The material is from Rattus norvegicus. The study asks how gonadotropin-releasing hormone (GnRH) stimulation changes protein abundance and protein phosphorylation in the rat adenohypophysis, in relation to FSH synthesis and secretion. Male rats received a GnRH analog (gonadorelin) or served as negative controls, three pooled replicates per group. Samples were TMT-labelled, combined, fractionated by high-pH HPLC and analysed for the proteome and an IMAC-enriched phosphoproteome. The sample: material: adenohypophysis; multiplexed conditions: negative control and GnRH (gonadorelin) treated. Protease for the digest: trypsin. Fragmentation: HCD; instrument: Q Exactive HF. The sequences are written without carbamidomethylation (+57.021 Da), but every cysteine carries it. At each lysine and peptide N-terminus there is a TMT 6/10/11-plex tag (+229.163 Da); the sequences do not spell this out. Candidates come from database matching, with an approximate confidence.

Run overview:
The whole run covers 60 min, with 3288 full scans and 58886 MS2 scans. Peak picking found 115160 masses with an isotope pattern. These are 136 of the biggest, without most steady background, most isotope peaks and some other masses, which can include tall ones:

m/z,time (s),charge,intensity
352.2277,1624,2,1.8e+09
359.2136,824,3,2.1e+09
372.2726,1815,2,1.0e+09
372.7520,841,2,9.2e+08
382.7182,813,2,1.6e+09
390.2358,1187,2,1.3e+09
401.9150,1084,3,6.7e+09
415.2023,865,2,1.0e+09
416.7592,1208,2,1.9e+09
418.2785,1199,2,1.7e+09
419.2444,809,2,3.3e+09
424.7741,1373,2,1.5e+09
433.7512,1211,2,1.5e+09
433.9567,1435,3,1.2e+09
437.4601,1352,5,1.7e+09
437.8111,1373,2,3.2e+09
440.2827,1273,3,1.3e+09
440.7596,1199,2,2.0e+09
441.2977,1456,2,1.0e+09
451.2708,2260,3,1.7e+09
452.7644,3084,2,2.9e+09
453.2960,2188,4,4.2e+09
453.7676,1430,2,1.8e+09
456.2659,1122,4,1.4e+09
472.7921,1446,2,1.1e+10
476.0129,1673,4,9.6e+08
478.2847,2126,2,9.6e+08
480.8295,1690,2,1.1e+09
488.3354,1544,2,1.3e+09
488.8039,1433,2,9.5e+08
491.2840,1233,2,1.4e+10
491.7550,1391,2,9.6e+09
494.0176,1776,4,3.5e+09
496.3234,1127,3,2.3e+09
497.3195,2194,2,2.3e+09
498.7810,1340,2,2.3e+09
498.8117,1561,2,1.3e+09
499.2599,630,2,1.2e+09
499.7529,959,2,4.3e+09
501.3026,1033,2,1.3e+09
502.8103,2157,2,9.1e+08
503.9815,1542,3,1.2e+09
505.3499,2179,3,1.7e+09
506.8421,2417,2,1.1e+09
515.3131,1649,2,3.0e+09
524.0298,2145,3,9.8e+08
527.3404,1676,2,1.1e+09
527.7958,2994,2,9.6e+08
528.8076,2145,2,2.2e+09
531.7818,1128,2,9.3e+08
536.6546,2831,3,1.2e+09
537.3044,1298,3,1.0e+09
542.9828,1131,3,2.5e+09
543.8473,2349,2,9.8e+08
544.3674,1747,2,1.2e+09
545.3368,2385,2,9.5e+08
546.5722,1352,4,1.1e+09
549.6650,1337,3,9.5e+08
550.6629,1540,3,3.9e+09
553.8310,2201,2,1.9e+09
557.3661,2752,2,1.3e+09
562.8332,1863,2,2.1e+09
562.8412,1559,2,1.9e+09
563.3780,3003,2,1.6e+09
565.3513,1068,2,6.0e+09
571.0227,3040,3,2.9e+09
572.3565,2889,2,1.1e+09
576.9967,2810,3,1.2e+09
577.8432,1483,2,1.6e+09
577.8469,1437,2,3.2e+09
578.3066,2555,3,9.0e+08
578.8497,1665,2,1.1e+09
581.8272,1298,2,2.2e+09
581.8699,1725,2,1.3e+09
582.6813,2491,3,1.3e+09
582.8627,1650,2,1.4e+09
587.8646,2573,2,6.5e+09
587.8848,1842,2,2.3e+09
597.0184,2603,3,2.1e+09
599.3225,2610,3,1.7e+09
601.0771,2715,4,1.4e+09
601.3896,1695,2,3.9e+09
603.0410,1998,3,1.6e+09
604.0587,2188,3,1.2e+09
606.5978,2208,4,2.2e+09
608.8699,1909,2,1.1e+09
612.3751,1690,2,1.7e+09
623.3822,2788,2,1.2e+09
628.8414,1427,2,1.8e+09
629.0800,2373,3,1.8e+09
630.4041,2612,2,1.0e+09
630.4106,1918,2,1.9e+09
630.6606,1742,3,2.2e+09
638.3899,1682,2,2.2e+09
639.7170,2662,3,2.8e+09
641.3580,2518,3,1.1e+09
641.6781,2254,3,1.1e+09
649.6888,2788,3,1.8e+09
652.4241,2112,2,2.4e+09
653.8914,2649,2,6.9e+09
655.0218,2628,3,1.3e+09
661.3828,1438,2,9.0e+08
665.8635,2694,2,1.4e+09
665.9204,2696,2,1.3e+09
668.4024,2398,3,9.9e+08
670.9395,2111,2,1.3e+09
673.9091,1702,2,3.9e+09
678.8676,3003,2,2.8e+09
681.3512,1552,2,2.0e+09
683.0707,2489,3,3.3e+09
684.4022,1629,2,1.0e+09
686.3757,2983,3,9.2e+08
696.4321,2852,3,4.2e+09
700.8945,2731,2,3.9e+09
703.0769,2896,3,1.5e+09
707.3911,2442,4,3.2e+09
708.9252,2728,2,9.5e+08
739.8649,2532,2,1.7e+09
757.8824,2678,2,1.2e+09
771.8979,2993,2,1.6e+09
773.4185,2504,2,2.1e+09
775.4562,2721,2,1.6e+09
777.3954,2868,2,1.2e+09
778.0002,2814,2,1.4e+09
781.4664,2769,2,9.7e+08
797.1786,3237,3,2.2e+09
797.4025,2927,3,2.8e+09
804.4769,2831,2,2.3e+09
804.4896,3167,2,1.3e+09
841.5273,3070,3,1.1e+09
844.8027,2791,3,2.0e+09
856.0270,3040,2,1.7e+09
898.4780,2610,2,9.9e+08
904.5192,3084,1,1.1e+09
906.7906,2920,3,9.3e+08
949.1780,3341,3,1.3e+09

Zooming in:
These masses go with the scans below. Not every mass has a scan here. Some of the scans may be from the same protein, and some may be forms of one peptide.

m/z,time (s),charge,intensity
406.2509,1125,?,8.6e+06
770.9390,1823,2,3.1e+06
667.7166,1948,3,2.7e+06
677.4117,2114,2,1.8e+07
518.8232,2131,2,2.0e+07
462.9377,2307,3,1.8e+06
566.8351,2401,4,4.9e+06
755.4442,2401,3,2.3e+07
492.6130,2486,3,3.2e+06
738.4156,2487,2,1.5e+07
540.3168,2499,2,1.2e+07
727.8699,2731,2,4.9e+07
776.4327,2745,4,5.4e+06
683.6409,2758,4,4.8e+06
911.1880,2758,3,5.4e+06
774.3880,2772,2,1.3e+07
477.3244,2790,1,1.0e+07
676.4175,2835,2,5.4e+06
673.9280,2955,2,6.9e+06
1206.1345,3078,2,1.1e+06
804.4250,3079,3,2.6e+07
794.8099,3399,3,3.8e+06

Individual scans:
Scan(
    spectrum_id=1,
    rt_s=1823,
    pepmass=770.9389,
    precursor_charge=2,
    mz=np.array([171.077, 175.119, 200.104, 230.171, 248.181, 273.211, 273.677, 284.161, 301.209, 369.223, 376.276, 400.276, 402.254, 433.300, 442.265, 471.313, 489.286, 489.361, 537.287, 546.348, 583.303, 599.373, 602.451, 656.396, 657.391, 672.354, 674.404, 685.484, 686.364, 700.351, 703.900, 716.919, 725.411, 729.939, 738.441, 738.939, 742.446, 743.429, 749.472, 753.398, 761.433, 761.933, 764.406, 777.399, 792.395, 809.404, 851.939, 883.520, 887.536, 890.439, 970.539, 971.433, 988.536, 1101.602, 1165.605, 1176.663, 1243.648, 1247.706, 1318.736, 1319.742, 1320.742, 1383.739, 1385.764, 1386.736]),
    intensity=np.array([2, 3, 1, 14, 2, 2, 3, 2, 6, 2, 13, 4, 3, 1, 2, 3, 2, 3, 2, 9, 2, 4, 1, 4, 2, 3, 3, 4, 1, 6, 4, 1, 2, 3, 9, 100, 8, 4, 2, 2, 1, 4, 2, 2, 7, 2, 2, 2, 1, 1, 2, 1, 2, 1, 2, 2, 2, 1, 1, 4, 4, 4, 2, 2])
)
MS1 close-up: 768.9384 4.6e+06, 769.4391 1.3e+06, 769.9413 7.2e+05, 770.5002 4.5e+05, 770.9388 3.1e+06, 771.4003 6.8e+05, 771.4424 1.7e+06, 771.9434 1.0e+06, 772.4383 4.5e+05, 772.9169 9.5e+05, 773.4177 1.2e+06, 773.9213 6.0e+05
Assignments:
  376.276 y1 +K
  489.361 y2 +L
  602.451 y3 +L
  749.472 y4 +M[Oxidation]
  301.209 b1 +A
  402.254 b2 +T
  489.286 b3 +S
  792.395 b6 +TSD
  1165.605 b9 +M[Oxidation]LL
  685.484 y4-CH4SO
  887.536 y6-CH4SO
  1176.663 y9-CH4SO
  1101.602 b9-CH4SO
  273.211 a1
  738.939 p-CH4SO(2+)
  761.933 p-H2O(2+)
  230.171 whole tag
Interpretation: ATSTSDM[Oxidation]LLK
Certainty: 90%

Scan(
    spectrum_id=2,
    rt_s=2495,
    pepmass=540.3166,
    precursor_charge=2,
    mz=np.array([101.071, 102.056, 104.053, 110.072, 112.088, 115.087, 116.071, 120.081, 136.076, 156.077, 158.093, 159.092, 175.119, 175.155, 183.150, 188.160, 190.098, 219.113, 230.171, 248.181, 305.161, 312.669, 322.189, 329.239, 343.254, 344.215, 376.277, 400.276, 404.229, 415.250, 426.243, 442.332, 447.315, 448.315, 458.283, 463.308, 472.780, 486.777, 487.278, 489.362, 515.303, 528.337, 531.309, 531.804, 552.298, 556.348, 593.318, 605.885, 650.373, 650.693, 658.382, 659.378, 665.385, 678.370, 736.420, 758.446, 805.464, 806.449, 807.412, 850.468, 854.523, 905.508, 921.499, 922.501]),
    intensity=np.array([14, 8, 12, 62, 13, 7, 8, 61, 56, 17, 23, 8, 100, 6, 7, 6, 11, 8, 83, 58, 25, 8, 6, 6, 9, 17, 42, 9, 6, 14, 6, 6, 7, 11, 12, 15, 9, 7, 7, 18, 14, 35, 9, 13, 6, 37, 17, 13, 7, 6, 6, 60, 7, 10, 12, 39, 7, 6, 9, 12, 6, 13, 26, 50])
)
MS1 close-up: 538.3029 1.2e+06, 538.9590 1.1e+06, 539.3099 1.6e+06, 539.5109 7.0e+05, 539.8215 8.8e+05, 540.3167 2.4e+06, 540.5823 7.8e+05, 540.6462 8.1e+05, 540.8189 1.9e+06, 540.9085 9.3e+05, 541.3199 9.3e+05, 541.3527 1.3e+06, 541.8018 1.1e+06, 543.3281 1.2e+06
Assignments:
  175.119 y1 +R
  322.189 y2 +F
  552.298 y4 +MV
  665.385 y5 +L
  736.420 y6 +A
  344.215 b1 +N
  415.250 b2 +A
  528.337 b3 +L
  659.378 b4 +M
  758.446 b5 +V
  905.508 b6 +F
  158.093 y1-NH3
  305.161 y2-NH3
  404.229 y3-NH3
  531.309 p-H2O(2+)
  531.804 p-NH3(2+)
  104.053 M immonium
  112.088 R-NH3 immonium
  120.081 F immonium
  230.171 whole tag
Interpretation: NALMVFR
Certainty: 99%

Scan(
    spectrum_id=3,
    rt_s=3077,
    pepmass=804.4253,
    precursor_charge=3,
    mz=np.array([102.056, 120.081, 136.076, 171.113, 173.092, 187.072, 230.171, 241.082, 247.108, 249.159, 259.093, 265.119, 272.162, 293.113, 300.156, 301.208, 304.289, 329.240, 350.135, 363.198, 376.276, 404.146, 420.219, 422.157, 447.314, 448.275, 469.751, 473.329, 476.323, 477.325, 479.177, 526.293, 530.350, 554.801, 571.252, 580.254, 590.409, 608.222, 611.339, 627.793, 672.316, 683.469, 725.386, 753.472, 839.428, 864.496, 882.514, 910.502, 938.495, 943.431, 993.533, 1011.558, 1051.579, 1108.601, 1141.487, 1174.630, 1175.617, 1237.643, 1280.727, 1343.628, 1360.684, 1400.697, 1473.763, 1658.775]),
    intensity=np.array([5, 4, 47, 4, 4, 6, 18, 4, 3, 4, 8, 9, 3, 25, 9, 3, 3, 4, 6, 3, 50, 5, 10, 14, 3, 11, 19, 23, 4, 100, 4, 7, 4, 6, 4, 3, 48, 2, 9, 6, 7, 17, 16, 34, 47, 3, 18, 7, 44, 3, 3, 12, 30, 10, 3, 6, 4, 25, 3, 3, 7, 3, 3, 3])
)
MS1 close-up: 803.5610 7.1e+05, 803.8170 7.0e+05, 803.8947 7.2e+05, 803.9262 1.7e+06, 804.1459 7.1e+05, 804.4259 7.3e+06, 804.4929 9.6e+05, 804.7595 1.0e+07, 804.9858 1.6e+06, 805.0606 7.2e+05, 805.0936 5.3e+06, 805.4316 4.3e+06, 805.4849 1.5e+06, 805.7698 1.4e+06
Assignments:
  376.276 y1 +K
  477.325 y2 +T
  590.409 y3 +I
  753.472 y4 +Y
  882.514 y5 +E
  1011.558 y6 +E
  1174.630 y7 +Y
  1360.684 y9 +GE
  1473.763 y10 +L
  301.208 b1 +A
  448.275 b2 +F
  611.339 b3 +Y
  725.386 b4 +N
  839.428 b5 +N
  938.495 b6 +V
  1051.579 b7 +L
  1108.601 b8 +G
  1237.643 b9 +E
  1400.697 b10 +Y
  864.496 y5-H2O
  910.502 a6
  171.113 internal LG
  187.072 internal GE
  241.082 internal EE-H2O
  259.093 internal EE
  265.119 internal EY-CO
  293.113 internal EY
  300.156 internal LGE
  350.135 internal GEY
  404.146 internal EYE-H2O
  422.157 internal EYE
  479.177 internal GEYE
  102.056 E immonium
  120.081 F immonium
  136.076 Y immonium
  230.171 whole tag
Interpretation: AFYNNVLGEYEEYITK
Certainty: 99%

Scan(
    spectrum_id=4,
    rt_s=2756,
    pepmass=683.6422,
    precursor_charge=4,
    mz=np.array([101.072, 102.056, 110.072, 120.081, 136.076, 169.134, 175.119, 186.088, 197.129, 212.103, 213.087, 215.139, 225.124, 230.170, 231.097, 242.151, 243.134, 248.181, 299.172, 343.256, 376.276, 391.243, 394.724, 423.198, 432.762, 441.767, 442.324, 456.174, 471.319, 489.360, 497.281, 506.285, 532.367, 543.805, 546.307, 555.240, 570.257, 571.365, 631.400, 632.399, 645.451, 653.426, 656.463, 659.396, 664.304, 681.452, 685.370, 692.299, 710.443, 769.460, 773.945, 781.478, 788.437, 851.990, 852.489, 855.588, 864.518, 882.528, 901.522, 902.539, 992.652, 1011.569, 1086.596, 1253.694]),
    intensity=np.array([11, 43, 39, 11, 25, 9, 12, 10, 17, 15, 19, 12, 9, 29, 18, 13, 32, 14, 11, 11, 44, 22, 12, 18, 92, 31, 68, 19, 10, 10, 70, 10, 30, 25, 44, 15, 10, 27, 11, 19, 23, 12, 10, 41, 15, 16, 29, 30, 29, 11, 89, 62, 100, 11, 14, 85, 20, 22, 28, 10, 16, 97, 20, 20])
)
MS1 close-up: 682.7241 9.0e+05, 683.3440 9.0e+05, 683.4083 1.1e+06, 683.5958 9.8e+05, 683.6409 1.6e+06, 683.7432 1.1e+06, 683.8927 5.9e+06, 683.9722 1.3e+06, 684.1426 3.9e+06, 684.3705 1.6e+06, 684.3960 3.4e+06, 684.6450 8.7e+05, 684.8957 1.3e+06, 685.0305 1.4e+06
Assignments:
  376.276 y1 +K
  532.367 y3 +GV
  645.451 y4 +L
  855.588 y6 +PL
  992.652 y7 +H
  773.945 y12(2+)
  851.990 y14(2+) +GV
  546.307 b3 +TTN
  659.396 b4 +I
  788.437 b5 +E
  901.522 b6 +L
  1086.596 b8 +QG
  1011.569 b7-H2O
  631.400 a4
  299.172 internal LQG
  456.174 internal PNDE
  555.240 internal PNDEV
  692.299 internal PNDEVH
  101.072 Q immonium
  102.056 E immonium
  110.072 H immonium
  230.170 whole tag
  852.489 y14(2+) iso1
Interpretation: TTNIELQGVPNDEVHPLLGVK
Certainty: 99%

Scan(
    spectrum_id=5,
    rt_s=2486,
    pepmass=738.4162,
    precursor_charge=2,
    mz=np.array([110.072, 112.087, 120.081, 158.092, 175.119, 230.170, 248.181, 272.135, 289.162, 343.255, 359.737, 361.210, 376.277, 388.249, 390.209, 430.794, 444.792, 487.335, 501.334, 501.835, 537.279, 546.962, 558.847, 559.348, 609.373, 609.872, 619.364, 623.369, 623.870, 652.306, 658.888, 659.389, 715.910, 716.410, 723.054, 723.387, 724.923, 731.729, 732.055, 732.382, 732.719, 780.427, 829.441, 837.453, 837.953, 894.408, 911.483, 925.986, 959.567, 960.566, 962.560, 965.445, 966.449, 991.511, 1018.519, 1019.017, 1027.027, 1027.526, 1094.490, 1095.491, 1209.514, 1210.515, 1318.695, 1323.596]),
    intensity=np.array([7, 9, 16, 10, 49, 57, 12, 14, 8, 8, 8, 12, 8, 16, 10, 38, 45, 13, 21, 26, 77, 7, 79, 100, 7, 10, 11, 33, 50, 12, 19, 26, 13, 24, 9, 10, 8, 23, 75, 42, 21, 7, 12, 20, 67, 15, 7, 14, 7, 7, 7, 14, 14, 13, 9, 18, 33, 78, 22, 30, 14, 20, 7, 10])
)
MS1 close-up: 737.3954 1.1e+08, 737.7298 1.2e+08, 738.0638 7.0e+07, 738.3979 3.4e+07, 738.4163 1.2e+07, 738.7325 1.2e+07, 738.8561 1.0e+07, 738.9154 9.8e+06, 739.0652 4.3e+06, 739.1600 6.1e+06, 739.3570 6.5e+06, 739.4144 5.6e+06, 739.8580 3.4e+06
Assignments:
  175.119 y1 +R
  343.255 b1 +L
  158.092 y1-NH3
  112.087 R-NH3 immonium
  230.170 whole tag
Interpretation: LQSLQALSCAR
Certainty: 60%
Probably co-isolated: MKGLIDEANQDFTNR/3 at m/z 737.40, with y2 289.162, y3 390.209, y4 537.279, y5 652.306, y7 894.408, y8 965.445, y9 1094.490, y10 1209.514

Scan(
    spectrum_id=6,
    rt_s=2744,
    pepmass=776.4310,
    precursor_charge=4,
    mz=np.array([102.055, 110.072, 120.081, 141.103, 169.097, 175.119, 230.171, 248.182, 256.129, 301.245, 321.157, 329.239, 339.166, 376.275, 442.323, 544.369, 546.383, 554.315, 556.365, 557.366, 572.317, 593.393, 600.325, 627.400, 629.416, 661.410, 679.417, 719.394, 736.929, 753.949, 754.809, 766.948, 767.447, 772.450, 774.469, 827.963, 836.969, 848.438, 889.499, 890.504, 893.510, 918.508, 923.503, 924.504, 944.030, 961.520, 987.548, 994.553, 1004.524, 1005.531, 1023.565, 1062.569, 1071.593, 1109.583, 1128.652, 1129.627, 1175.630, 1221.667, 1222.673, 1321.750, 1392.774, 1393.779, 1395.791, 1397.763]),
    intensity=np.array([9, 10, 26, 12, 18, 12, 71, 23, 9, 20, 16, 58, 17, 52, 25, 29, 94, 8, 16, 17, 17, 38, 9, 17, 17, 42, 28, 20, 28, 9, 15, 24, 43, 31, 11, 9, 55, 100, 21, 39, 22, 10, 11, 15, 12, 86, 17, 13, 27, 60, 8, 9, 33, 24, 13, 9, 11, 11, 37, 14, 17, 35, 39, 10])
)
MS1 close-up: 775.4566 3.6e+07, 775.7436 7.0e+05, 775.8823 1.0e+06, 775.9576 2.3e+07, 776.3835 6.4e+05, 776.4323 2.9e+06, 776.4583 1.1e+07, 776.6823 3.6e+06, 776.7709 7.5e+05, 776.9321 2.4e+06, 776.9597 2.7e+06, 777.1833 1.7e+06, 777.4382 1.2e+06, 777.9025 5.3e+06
Assignments:
  376.275 y1 +K
  544.369 y3 +PA
  593.393 y7(2+)
  679.417 y9(2+) +GD
  736.929 y10(2+) +D
  772.450 y11(2+) +A
  836.969 y12(2+) +E
  893.510 y13(2+) +I
  944.030 y14(2+) +T
  987.548 y15(2+) +S
  1071.593 y17(2+) +PA
  1393.779 y23(2+)
  572.317 b4
  719.394 b5 +F
  848.438 b6 +E
  961.520 b7 +I
  1129.627 b9 +PA
  556.365 y6-NH3(2+)
  827.963 y12-H2O(2+)
  554.315 b4-H2O
  141.103 internal PA-CO
  169.097 internal PA
  256.129 internal PAS
  102.055 E immonium
  120.081 F immonium
  230.171 whole tag
Interpretation: SPASFEIPASTIEADGDGLNKPAK
Certainty: 99%
Probably co-isolated: VINAFDDGLK/2 at m/z 775.46, with b2 442.323, y3 546.383, b4 627.400, y4 661.410, b5 774.469, b6 889.499, y6 923.503, b7 1004.524, y9 1221.667

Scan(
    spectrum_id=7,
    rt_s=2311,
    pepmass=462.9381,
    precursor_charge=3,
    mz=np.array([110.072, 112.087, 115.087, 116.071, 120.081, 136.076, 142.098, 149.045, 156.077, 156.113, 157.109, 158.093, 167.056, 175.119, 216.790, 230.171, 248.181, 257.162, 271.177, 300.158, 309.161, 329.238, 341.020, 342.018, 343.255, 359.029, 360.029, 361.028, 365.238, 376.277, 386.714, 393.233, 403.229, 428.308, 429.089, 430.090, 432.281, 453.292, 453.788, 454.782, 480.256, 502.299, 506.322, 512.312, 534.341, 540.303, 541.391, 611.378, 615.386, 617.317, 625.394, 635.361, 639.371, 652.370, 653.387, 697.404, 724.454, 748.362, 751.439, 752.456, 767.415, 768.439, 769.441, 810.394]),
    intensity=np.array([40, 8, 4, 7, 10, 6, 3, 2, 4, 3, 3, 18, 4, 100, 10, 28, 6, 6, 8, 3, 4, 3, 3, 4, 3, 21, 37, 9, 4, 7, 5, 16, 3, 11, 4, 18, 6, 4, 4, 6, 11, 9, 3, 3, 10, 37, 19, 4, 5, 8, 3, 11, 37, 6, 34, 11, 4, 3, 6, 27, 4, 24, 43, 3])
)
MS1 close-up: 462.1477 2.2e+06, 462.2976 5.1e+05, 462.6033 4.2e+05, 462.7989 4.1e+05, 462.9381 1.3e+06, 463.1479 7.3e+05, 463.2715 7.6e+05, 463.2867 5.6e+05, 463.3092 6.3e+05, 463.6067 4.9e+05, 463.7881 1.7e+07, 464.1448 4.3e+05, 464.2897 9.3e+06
Assignments:
  175.119 y1 +R
  403.229 y3 +ID
  502.299 y4 +V
  615.386 y5 +L
  752.456 y6 +H
  393.233 b1 +Y
  506.322 b2 +L
  635.361 b3 +E
  386.714 b4(2+) +H
  157.109 y1-H2O
  158.093 y1-NH3
  365.238 a1
  110.072 H immonium
  112.087 R-NH3 immonium
  136.076 Y immonium
  230.171 whole tag
Interpretation: YLEHLVIDR
Certainty: 99%
Probably co-isolated: VVLPMHSFAR/3 at m/z 462.60, with b2 428.308, y4 480.256, b3 541.391, y5 617.317, y6 748.362

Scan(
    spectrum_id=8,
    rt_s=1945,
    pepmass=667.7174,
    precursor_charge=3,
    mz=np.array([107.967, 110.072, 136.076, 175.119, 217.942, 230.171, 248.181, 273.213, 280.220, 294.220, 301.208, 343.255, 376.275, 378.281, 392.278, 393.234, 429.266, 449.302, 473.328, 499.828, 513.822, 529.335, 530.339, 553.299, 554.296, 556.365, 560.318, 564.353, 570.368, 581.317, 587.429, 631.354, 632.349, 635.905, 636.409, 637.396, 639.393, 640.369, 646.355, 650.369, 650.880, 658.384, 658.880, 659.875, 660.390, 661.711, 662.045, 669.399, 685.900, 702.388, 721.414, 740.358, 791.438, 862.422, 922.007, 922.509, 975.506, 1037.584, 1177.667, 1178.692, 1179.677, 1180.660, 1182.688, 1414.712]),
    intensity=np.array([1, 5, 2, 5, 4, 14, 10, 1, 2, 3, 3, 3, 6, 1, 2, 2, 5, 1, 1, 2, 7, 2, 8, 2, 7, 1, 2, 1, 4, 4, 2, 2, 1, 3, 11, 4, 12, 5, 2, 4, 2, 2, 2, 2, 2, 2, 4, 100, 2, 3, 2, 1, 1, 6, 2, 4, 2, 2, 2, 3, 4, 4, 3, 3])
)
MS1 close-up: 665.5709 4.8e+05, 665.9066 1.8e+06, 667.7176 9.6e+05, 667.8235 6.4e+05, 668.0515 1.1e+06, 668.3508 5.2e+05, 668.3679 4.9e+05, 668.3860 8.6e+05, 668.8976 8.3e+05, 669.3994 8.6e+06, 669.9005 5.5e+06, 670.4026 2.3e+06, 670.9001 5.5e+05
Assignments:
  175.119 y1 +R
  560.318 y5
  631.354 y6 +A
  702.388 y7 +A
  862.422 y8 +C
  975.506 y9 +L
  1414.712 y13
  587.429 b1 +K
  294.220 b1(2+)
  392.278 b3(2+) +PV
  449.302 b4(2+) +N
  513.822 b5(2+) +E
  570.368 b6(2+) +L
  650.369 b7(2+) +C
  685.900 b8(2+) +A
  721.414 b9(2+) +A
  791.438 b11-H2O(2+)
  661.711 p-H2O(3+)
  662.045 p-NH3(3+)
  230.171 whole tag
Interpretation: KPVNELCAASALNR
Certainty: 99%

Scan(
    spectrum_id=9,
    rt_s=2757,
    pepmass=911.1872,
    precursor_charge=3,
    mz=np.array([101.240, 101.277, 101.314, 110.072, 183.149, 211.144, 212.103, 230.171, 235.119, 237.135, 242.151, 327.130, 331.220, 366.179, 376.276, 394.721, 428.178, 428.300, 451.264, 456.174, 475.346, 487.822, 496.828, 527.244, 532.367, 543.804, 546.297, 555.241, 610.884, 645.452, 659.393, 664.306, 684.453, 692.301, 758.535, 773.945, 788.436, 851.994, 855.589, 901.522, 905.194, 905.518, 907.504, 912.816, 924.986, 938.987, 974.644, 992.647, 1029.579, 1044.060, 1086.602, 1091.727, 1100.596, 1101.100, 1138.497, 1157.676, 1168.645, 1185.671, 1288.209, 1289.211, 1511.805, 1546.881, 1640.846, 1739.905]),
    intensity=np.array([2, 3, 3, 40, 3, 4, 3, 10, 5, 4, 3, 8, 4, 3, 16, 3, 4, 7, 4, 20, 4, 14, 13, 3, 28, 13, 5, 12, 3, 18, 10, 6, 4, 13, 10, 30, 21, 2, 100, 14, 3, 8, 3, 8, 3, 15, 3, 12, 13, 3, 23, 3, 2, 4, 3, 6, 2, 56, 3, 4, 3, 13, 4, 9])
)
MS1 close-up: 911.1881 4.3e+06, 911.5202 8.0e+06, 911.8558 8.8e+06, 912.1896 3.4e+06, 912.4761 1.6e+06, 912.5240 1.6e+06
The same neutral mass as scan 4, at another charge and at about the same time. Shared peaks include scan 4's b8, y1, y3, y4, y6, y7, y12(2+) and y14(2+).
Assignments:
  376.276 y1 +K
  475.346 y2 +V
  532.367 y3 +G
  645.452 y4 +L
  758.535 y5 +L
  855.589 y6 +P
  428.300 y6(2+)
  992.647 y7 +H
  496.828 y7(2+)
  610.884 y9(2+) +EV
  1546.881 y12 +PND
  773.945 y12(2+)
  851.994 y14(2+) +GV
  331.220 b1 +T
  659.393 b4 +TNI
  788.436 b5 +E
  901.522 b6 +L
  1029.579 b7 +Q
  1086.602 b8 +G
  1185.671 b9 +V
  1511.805 b12 +PND
  1640.846 b13 +E
  1739.905 b14 +V
  938.987 b15(2+) +H
  1044.060 b17(2+) +PL
  1100.596 b18(2+) +L
  907.504 y15-NH3(2+)
  1168.645 b9-NH3
  1157.676 a9
  905.518 p-NH3(3+)
  183.149 internal PL-CO
  211.144 internal PL
  212.103 internal PN
  235.119 internal HP
  237.135 internal VH
  242.151 internal LQ
  327.130 internal PND
  366.179 internal EVH
  456.174 internal PNDE
  555.241 internal PNDEV
  692.301 internal PNDEVH
  110.072 H immonium
  230.171 whole tag
  1101.100 b18(2+) iso1
Interpretation: TTNIELQGVPNDEVHPLLGVK
Certainty: 99%

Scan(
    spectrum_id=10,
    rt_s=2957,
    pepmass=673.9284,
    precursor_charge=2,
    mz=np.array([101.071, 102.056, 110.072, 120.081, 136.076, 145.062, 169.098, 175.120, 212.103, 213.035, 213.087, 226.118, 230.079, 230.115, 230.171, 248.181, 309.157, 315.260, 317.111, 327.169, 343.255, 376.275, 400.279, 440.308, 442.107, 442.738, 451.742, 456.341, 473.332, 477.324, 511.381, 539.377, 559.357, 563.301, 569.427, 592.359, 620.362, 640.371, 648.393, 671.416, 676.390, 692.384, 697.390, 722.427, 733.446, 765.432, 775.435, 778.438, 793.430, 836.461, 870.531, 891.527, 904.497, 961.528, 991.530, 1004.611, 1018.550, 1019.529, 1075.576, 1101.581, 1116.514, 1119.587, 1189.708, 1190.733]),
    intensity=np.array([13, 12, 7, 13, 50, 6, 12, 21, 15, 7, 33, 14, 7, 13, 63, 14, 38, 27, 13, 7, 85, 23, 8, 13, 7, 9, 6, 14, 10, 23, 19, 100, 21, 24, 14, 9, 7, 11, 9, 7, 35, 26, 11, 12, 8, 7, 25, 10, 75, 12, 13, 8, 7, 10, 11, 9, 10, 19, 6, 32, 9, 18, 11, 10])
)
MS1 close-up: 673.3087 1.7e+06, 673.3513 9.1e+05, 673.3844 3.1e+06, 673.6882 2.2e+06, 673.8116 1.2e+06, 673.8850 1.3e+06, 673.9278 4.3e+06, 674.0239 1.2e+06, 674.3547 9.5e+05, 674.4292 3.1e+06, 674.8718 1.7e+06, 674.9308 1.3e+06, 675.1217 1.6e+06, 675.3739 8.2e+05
Assignments:
  376.275 y1 +K
  477.324 y2 +T
  592.359 y3 +D
  778.438 y4 +W
  891.527 y5 +L
  1004.611 y6 +L
  343.255 b1 +L
  456.341 b2 +L
  569.427 b3 +L
  870.531 b5 +WD
  315.260 a1
  230.171 whole tag
Interpretation: LLLWDTK
Certainty: 99%
Probably co-isolated: FEGIVEDYNYGTLLR/3 at m/z 673.35, with y1 175.120, y5 559.357, b4 676.390, y6 722.427, b7 1019.529

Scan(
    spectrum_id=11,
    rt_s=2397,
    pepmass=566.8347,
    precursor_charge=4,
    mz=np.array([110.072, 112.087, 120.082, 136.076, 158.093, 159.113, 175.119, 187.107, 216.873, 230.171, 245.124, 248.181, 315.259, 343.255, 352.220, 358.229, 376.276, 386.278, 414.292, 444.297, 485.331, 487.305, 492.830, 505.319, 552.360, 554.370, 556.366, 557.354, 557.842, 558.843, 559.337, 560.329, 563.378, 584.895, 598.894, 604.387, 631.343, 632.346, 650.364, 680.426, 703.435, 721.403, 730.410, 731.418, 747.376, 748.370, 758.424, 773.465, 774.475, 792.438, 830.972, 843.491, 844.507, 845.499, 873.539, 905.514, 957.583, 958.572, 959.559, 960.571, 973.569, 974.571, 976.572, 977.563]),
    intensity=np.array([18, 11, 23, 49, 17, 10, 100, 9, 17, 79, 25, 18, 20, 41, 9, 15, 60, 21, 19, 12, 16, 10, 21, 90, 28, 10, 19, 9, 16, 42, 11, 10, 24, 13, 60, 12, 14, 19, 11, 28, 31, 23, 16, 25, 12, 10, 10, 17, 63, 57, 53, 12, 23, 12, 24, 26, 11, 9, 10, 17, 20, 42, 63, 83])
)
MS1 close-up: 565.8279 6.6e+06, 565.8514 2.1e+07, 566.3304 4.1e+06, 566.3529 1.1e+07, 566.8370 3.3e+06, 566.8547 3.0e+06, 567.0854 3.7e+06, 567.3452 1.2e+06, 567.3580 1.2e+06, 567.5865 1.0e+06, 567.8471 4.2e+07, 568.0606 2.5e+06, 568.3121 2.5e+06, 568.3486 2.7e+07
Assignments:
  376.276 y1 +K
  505.319 y2 +E
  604.387 y3 +V
  414.292 b2 +AL
  386.278 b3(2+) +K
  563.378 b7(2+)
  598.894 b8(2+) +A
  680.426 b9(2+) +Y
  773.465 b11(2+) +AD
  830.972 b12(2+) +D
  487.305 y2-H2O
  554.370 b7-H2O(2+)
  136.076 Y immonium
  230.171 whole tag
Interpretation: ALKPGLSAYADDVEK
Certainty: 98%

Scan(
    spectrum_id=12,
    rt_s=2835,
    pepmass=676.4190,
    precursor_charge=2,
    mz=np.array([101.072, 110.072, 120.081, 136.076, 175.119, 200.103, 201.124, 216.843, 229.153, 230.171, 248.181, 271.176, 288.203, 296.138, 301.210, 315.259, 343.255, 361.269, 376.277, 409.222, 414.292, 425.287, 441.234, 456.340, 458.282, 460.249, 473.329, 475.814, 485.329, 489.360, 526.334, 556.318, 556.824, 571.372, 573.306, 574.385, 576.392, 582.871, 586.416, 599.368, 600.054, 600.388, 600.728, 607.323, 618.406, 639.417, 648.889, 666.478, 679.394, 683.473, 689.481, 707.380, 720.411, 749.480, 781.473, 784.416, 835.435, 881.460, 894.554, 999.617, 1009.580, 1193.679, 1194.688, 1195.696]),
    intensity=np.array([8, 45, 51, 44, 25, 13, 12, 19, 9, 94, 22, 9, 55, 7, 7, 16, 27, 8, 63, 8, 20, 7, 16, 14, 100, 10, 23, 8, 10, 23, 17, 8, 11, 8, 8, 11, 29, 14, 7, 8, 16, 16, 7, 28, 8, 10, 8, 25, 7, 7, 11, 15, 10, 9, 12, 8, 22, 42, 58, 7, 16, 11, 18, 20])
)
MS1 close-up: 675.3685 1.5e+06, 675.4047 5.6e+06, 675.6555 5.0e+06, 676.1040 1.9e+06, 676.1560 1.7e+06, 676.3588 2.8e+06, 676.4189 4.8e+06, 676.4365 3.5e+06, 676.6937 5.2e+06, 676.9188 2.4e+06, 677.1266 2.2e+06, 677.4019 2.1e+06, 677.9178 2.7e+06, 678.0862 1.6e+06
Assignments: no assignments
Interpretation: not identified

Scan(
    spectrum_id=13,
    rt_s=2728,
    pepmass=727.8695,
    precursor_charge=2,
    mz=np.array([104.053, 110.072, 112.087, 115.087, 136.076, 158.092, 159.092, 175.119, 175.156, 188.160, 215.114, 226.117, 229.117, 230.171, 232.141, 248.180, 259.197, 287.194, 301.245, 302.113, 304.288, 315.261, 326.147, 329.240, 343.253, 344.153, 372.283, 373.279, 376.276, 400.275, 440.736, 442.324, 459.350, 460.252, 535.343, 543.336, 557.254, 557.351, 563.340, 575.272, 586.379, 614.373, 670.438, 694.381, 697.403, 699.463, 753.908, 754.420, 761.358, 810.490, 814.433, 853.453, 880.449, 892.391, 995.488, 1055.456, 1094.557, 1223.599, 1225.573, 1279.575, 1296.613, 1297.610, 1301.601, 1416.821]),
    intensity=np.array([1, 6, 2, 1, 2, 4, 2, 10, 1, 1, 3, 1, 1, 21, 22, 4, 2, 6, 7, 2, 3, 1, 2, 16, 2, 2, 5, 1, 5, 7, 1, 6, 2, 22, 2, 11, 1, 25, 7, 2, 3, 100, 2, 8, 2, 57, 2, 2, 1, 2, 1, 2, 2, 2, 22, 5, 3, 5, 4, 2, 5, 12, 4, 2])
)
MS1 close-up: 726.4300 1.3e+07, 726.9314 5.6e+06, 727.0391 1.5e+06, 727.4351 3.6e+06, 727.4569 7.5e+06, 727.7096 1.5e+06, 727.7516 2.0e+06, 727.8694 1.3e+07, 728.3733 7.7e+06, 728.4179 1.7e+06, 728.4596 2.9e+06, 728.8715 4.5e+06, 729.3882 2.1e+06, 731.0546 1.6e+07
Assignments:
  175.119 y1 +R
  232.141 y2 +G
  460.252 y4 +VE
  761.358 y6 +WD
  892.391 y7 +M
  1055.456 y8 +Y
  287.194 b1 +G
  400.275 b2 +I
  563.340 b3 +Y
  694.381 b4 +M
  995.488 b6 +WD
  1094.557 b7 +V
  1223.599 b8 +E
  158.092 y1-NH3
  215.114 y2-NH3
  344.153 y3-NH3
  259.197 a1
  372.283 a2
  535.343 a3
  104.053 M immonium
  112.087 R-NH3 immonium
  136.076 Y immonium
  159.092 W immonium
  230.171 whole tag
Interpretation: GIYMWDVEGR
Certainty: 99%

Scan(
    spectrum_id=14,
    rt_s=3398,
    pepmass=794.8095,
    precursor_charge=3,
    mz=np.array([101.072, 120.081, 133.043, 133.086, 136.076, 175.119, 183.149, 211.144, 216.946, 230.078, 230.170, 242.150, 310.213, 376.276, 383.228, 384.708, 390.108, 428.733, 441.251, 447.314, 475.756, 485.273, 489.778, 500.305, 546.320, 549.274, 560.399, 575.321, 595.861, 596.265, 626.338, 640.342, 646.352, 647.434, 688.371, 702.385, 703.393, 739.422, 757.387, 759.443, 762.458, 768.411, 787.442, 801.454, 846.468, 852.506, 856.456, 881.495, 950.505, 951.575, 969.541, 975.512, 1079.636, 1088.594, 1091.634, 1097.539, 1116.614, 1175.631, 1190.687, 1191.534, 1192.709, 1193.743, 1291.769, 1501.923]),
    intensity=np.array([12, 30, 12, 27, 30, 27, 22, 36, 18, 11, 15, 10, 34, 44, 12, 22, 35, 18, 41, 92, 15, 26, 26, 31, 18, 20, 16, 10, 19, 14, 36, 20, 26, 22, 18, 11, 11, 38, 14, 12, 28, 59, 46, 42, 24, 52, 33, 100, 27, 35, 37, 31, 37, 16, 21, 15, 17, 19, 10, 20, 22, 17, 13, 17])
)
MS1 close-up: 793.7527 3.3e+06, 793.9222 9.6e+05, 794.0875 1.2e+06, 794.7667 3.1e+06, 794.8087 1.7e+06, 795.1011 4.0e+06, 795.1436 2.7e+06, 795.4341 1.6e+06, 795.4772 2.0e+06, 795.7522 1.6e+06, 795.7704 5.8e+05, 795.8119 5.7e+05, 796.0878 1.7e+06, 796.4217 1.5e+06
Assignments:
  175.119 y1 +R
  626.338 y5
  739.422 y6 +L
  852.506 y7 +L
  951.575 y8 +V
  1079.636 y9 +Q
  1192.709 y10 +L
  1501.923 y13 +PIV
  768.411 b5
  881.495 b6 +L
  1091.634 b8 +PI
  310.213 internal PIV
  101.072 Q immonium
  230.170 whole tag
Interpretation: SPPEQLPIVLQVLLSQVHR
Certainty: 99%
Probably co-isolated: QAAPCVLFFDELDSIAK/3 at m/z 794.76, with y1 376.276, y2 447.314, b3 500.305, y3 560.399, y4 647.434, b5 757.387, y5 762.458, b6 856.456, b7 969.541, b8 1116.614

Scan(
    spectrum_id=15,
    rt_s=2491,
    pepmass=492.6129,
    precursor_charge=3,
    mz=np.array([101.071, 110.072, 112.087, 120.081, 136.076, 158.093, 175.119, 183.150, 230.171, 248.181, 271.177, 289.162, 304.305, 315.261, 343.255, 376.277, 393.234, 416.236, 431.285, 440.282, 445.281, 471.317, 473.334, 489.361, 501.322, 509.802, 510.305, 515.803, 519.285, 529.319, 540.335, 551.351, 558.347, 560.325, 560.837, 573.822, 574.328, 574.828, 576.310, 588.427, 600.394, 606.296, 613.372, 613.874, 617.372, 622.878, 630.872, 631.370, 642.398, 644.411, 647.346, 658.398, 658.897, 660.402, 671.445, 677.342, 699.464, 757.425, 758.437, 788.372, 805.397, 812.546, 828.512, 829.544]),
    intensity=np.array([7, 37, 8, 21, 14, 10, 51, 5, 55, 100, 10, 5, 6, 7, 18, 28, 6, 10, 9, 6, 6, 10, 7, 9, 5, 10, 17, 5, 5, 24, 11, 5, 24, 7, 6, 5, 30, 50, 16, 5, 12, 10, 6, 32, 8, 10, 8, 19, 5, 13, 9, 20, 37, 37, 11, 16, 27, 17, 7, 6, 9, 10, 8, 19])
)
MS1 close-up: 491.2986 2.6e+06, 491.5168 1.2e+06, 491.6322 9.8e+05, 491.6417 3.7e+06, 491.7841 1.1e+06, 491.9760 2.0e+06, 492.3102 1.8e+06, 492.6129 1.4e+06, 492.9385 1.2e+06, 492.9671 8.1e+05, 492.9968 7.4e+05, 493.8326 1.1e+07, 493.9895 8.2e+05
Assignments:
  175.119 y1 +R
  677.342 y6
  805.397 y7 +Q
  343.255 b1 +L
  471.317 b2 +Q
  558.347 b3 +S
  158.093 y1-NH3
  788.372 y7-NH3
  540.335 b3-H2O
  315.261 a1
  101.071 Q immonium
  112.087 R-NH3 immonium
  230.171 whole tag
Interpretation: LQSLQALSCAR
Certainty: 99%

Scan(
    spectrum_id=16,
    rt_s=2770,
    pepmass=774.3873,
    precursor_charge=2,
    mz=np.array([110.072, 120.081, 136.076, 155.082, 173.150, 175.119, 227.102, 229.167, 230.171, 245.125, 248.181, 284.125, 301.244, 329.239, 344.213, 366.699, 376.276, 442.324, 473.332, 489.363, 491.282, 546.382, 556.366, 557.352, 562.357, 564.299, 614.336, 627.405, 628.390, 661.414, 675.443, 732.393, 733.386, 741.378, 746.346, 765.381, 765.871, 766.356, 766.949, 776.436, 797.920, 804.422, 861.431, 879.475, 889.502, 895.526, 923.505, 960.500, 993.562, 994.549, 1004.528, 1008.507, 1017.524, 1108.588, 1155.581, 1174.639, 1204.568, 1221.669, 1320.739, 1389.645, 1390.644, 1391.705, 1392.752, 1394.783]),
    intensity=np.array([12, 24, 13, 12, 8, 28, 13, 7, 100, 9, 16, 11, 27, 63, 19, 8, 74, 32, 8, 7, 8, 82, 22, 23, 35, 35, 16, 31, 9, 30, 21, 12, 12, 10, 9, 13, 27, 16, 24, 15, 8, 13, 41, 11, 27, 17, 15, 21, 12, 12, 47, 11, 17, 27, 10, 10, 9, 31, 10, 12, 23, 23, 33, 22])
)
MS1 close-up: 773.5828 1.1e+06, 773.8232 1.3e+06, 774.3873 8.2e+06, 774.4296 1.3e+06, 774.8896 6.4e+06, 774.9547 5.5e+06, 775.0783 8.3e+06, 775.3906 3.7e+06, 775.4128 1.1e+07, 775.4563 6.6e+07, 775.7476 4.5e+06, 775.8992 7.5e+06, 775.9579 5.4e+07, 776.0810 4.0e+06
Assignments:
  175.119 y1 +R
  1204.568 y10
  344.213 b1 +N
  491.282 b2 +F
  733.386 b4 +NQ
  804.422 b5 +A
  1008.507 b7 +FG
  1155.581 b8 +F
  245.125 y2-NH3
  765.381 p-H2O(2+)
  765.871 p-NH3(2+)
  120.081 F immonium
  230.171 whole tag
Interpretation: NFNQAFGFMSR
Certainty: 90%

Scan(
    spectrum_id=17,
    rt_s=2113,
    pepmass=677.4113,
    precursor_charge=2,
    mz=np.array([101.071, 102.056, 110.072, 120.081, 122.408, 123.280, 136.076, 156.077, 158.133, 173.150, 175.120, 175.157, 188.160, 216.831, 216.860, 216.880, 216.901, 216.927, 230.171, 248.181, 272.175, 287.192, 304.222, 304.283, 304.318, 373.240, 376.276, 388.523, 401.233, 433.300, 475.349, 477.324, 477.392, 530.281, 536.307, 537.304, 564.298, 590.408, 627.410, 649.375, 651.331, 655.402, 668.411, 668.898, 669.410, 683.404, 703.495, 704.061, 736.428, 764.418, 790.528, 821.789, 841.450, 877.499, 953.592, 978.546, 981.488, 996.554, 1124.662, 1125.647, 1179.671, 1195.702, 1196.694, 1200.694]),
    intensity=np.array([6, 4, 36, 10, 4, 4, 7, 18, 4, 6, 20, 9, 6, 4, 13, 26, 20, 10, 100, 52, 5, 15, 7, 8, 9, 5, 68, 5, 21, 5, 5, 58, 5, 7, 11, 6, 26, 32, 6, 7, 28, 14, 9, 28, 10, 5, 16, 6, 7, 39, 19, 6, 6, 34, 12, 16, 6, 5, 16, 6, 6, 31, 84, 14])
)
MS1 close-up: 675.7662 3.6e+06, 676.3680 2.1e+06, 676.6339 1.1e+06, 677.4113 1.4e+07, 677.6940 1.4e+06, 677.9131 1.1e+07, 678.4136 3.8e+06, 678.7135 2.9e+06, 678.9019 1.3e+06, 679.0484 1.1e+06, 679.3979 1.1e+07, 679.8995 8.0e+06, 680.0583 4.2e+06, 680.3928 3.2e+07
Assignments:
  376.276 y1 +K
  477.324 y2 +T
  590.408 y3 +I
  703.495 y4 +L
  790.528 y5 +S
  953.592 y6 +Y
  287.192 b1 +G
  401.233 b2 +N
  564.298 b3 +Y
  651.331 b4 +S
  764.418 b5 +L
  877.499 b6 +I
  978.546 b7 +T
  373.240 a2
  536.307 a3
  668.411 p-H2O(2+)
  668.898 p-NH3(2+)
  136.076 Y immonium
  230.171 whole tag
Interpretation: GNYSLITK
Certainty: 50%
Other possibilities: GNYSLLTK (50%)

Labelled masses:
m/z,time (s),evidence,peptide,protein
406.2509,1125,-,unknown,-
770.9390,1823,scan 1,ATSTSDM[Oxidation]LLK,Rbm22
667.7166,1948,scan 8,KPVNELCAASALNR,Tgfbrap1
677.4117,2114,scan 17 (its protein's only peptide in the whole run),GNYSLITK (I or L uncertain),Odf2l (rests on one peptide)
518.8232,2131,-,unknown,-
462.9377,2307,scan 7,YLEHLVIDR,Tgfbrap1
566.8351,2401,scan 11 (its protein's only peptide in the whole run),ALKPGLSAYADDVEK,Entpd6 (rests on one peptide)
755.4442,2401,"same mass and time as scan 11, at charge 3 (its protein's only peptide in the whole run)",ALKPGLSAYADDVEK,Entpd6 (rests on one peptide)
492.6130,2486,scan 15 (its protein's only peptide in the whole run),LQSLQALSCAR,Tbce (rests on one peptide)
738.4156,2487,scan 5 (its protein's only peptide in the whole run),LQSLQALSCAR (uncertain),"Tbce, if the peptide is right (rests on one peptide)"
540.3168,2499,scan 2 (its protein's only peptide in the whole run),NALMVFR,Smpd4 (rests on one peptide)
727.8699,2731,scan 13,GIYMWDVEGR,Oat
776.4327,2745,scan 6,SPASFEIPASTIEADGDGLNKPAK,Tacc2
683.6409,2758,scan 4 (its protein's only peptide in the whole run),TTNIELQGVPNDEVHPLLGVK,Rbbp5 (rests on one peptide)
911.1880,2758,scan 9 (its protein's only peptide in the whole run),TTNIELQGVPNDEVHPLLGVK,Rbbp5 (rests on one peptide)
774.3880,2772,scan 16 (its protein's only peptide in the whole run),NFNQAFGFMSR,4a-hydroxytetrahydrobiopterin dehydratase (A6KAP8) (rests on one peptide)
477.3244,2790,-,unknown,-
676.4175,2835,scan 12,unknown,-
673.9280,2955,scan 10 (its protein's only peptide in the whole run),LLLWDTK,Wdr91 (rests on one peptide)
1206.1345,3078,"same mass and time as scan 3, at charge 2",AFYNNVLGEYEEYITK,Oat
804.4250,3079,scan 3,AFYNNVLGEYEEYITK,Oat
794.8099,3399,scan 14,SPPEQLPIVLQVLLSQVHR,Rptor

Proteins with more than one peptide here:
- Scans 3 and 13: 2 peptides of Ornithine aminotransferase, mitochondrial (Oat, P04182). These scans cover residues 67-76 and 114-129 of its 439 residues.
- Scans 7 and 8: 2 peptides of Transforming growth factor, beta receptor associated protein 1 (Tgfbrap1, A0A0G2JV19). These scans cover residues 139-152 and 655-663 of its 922 residues.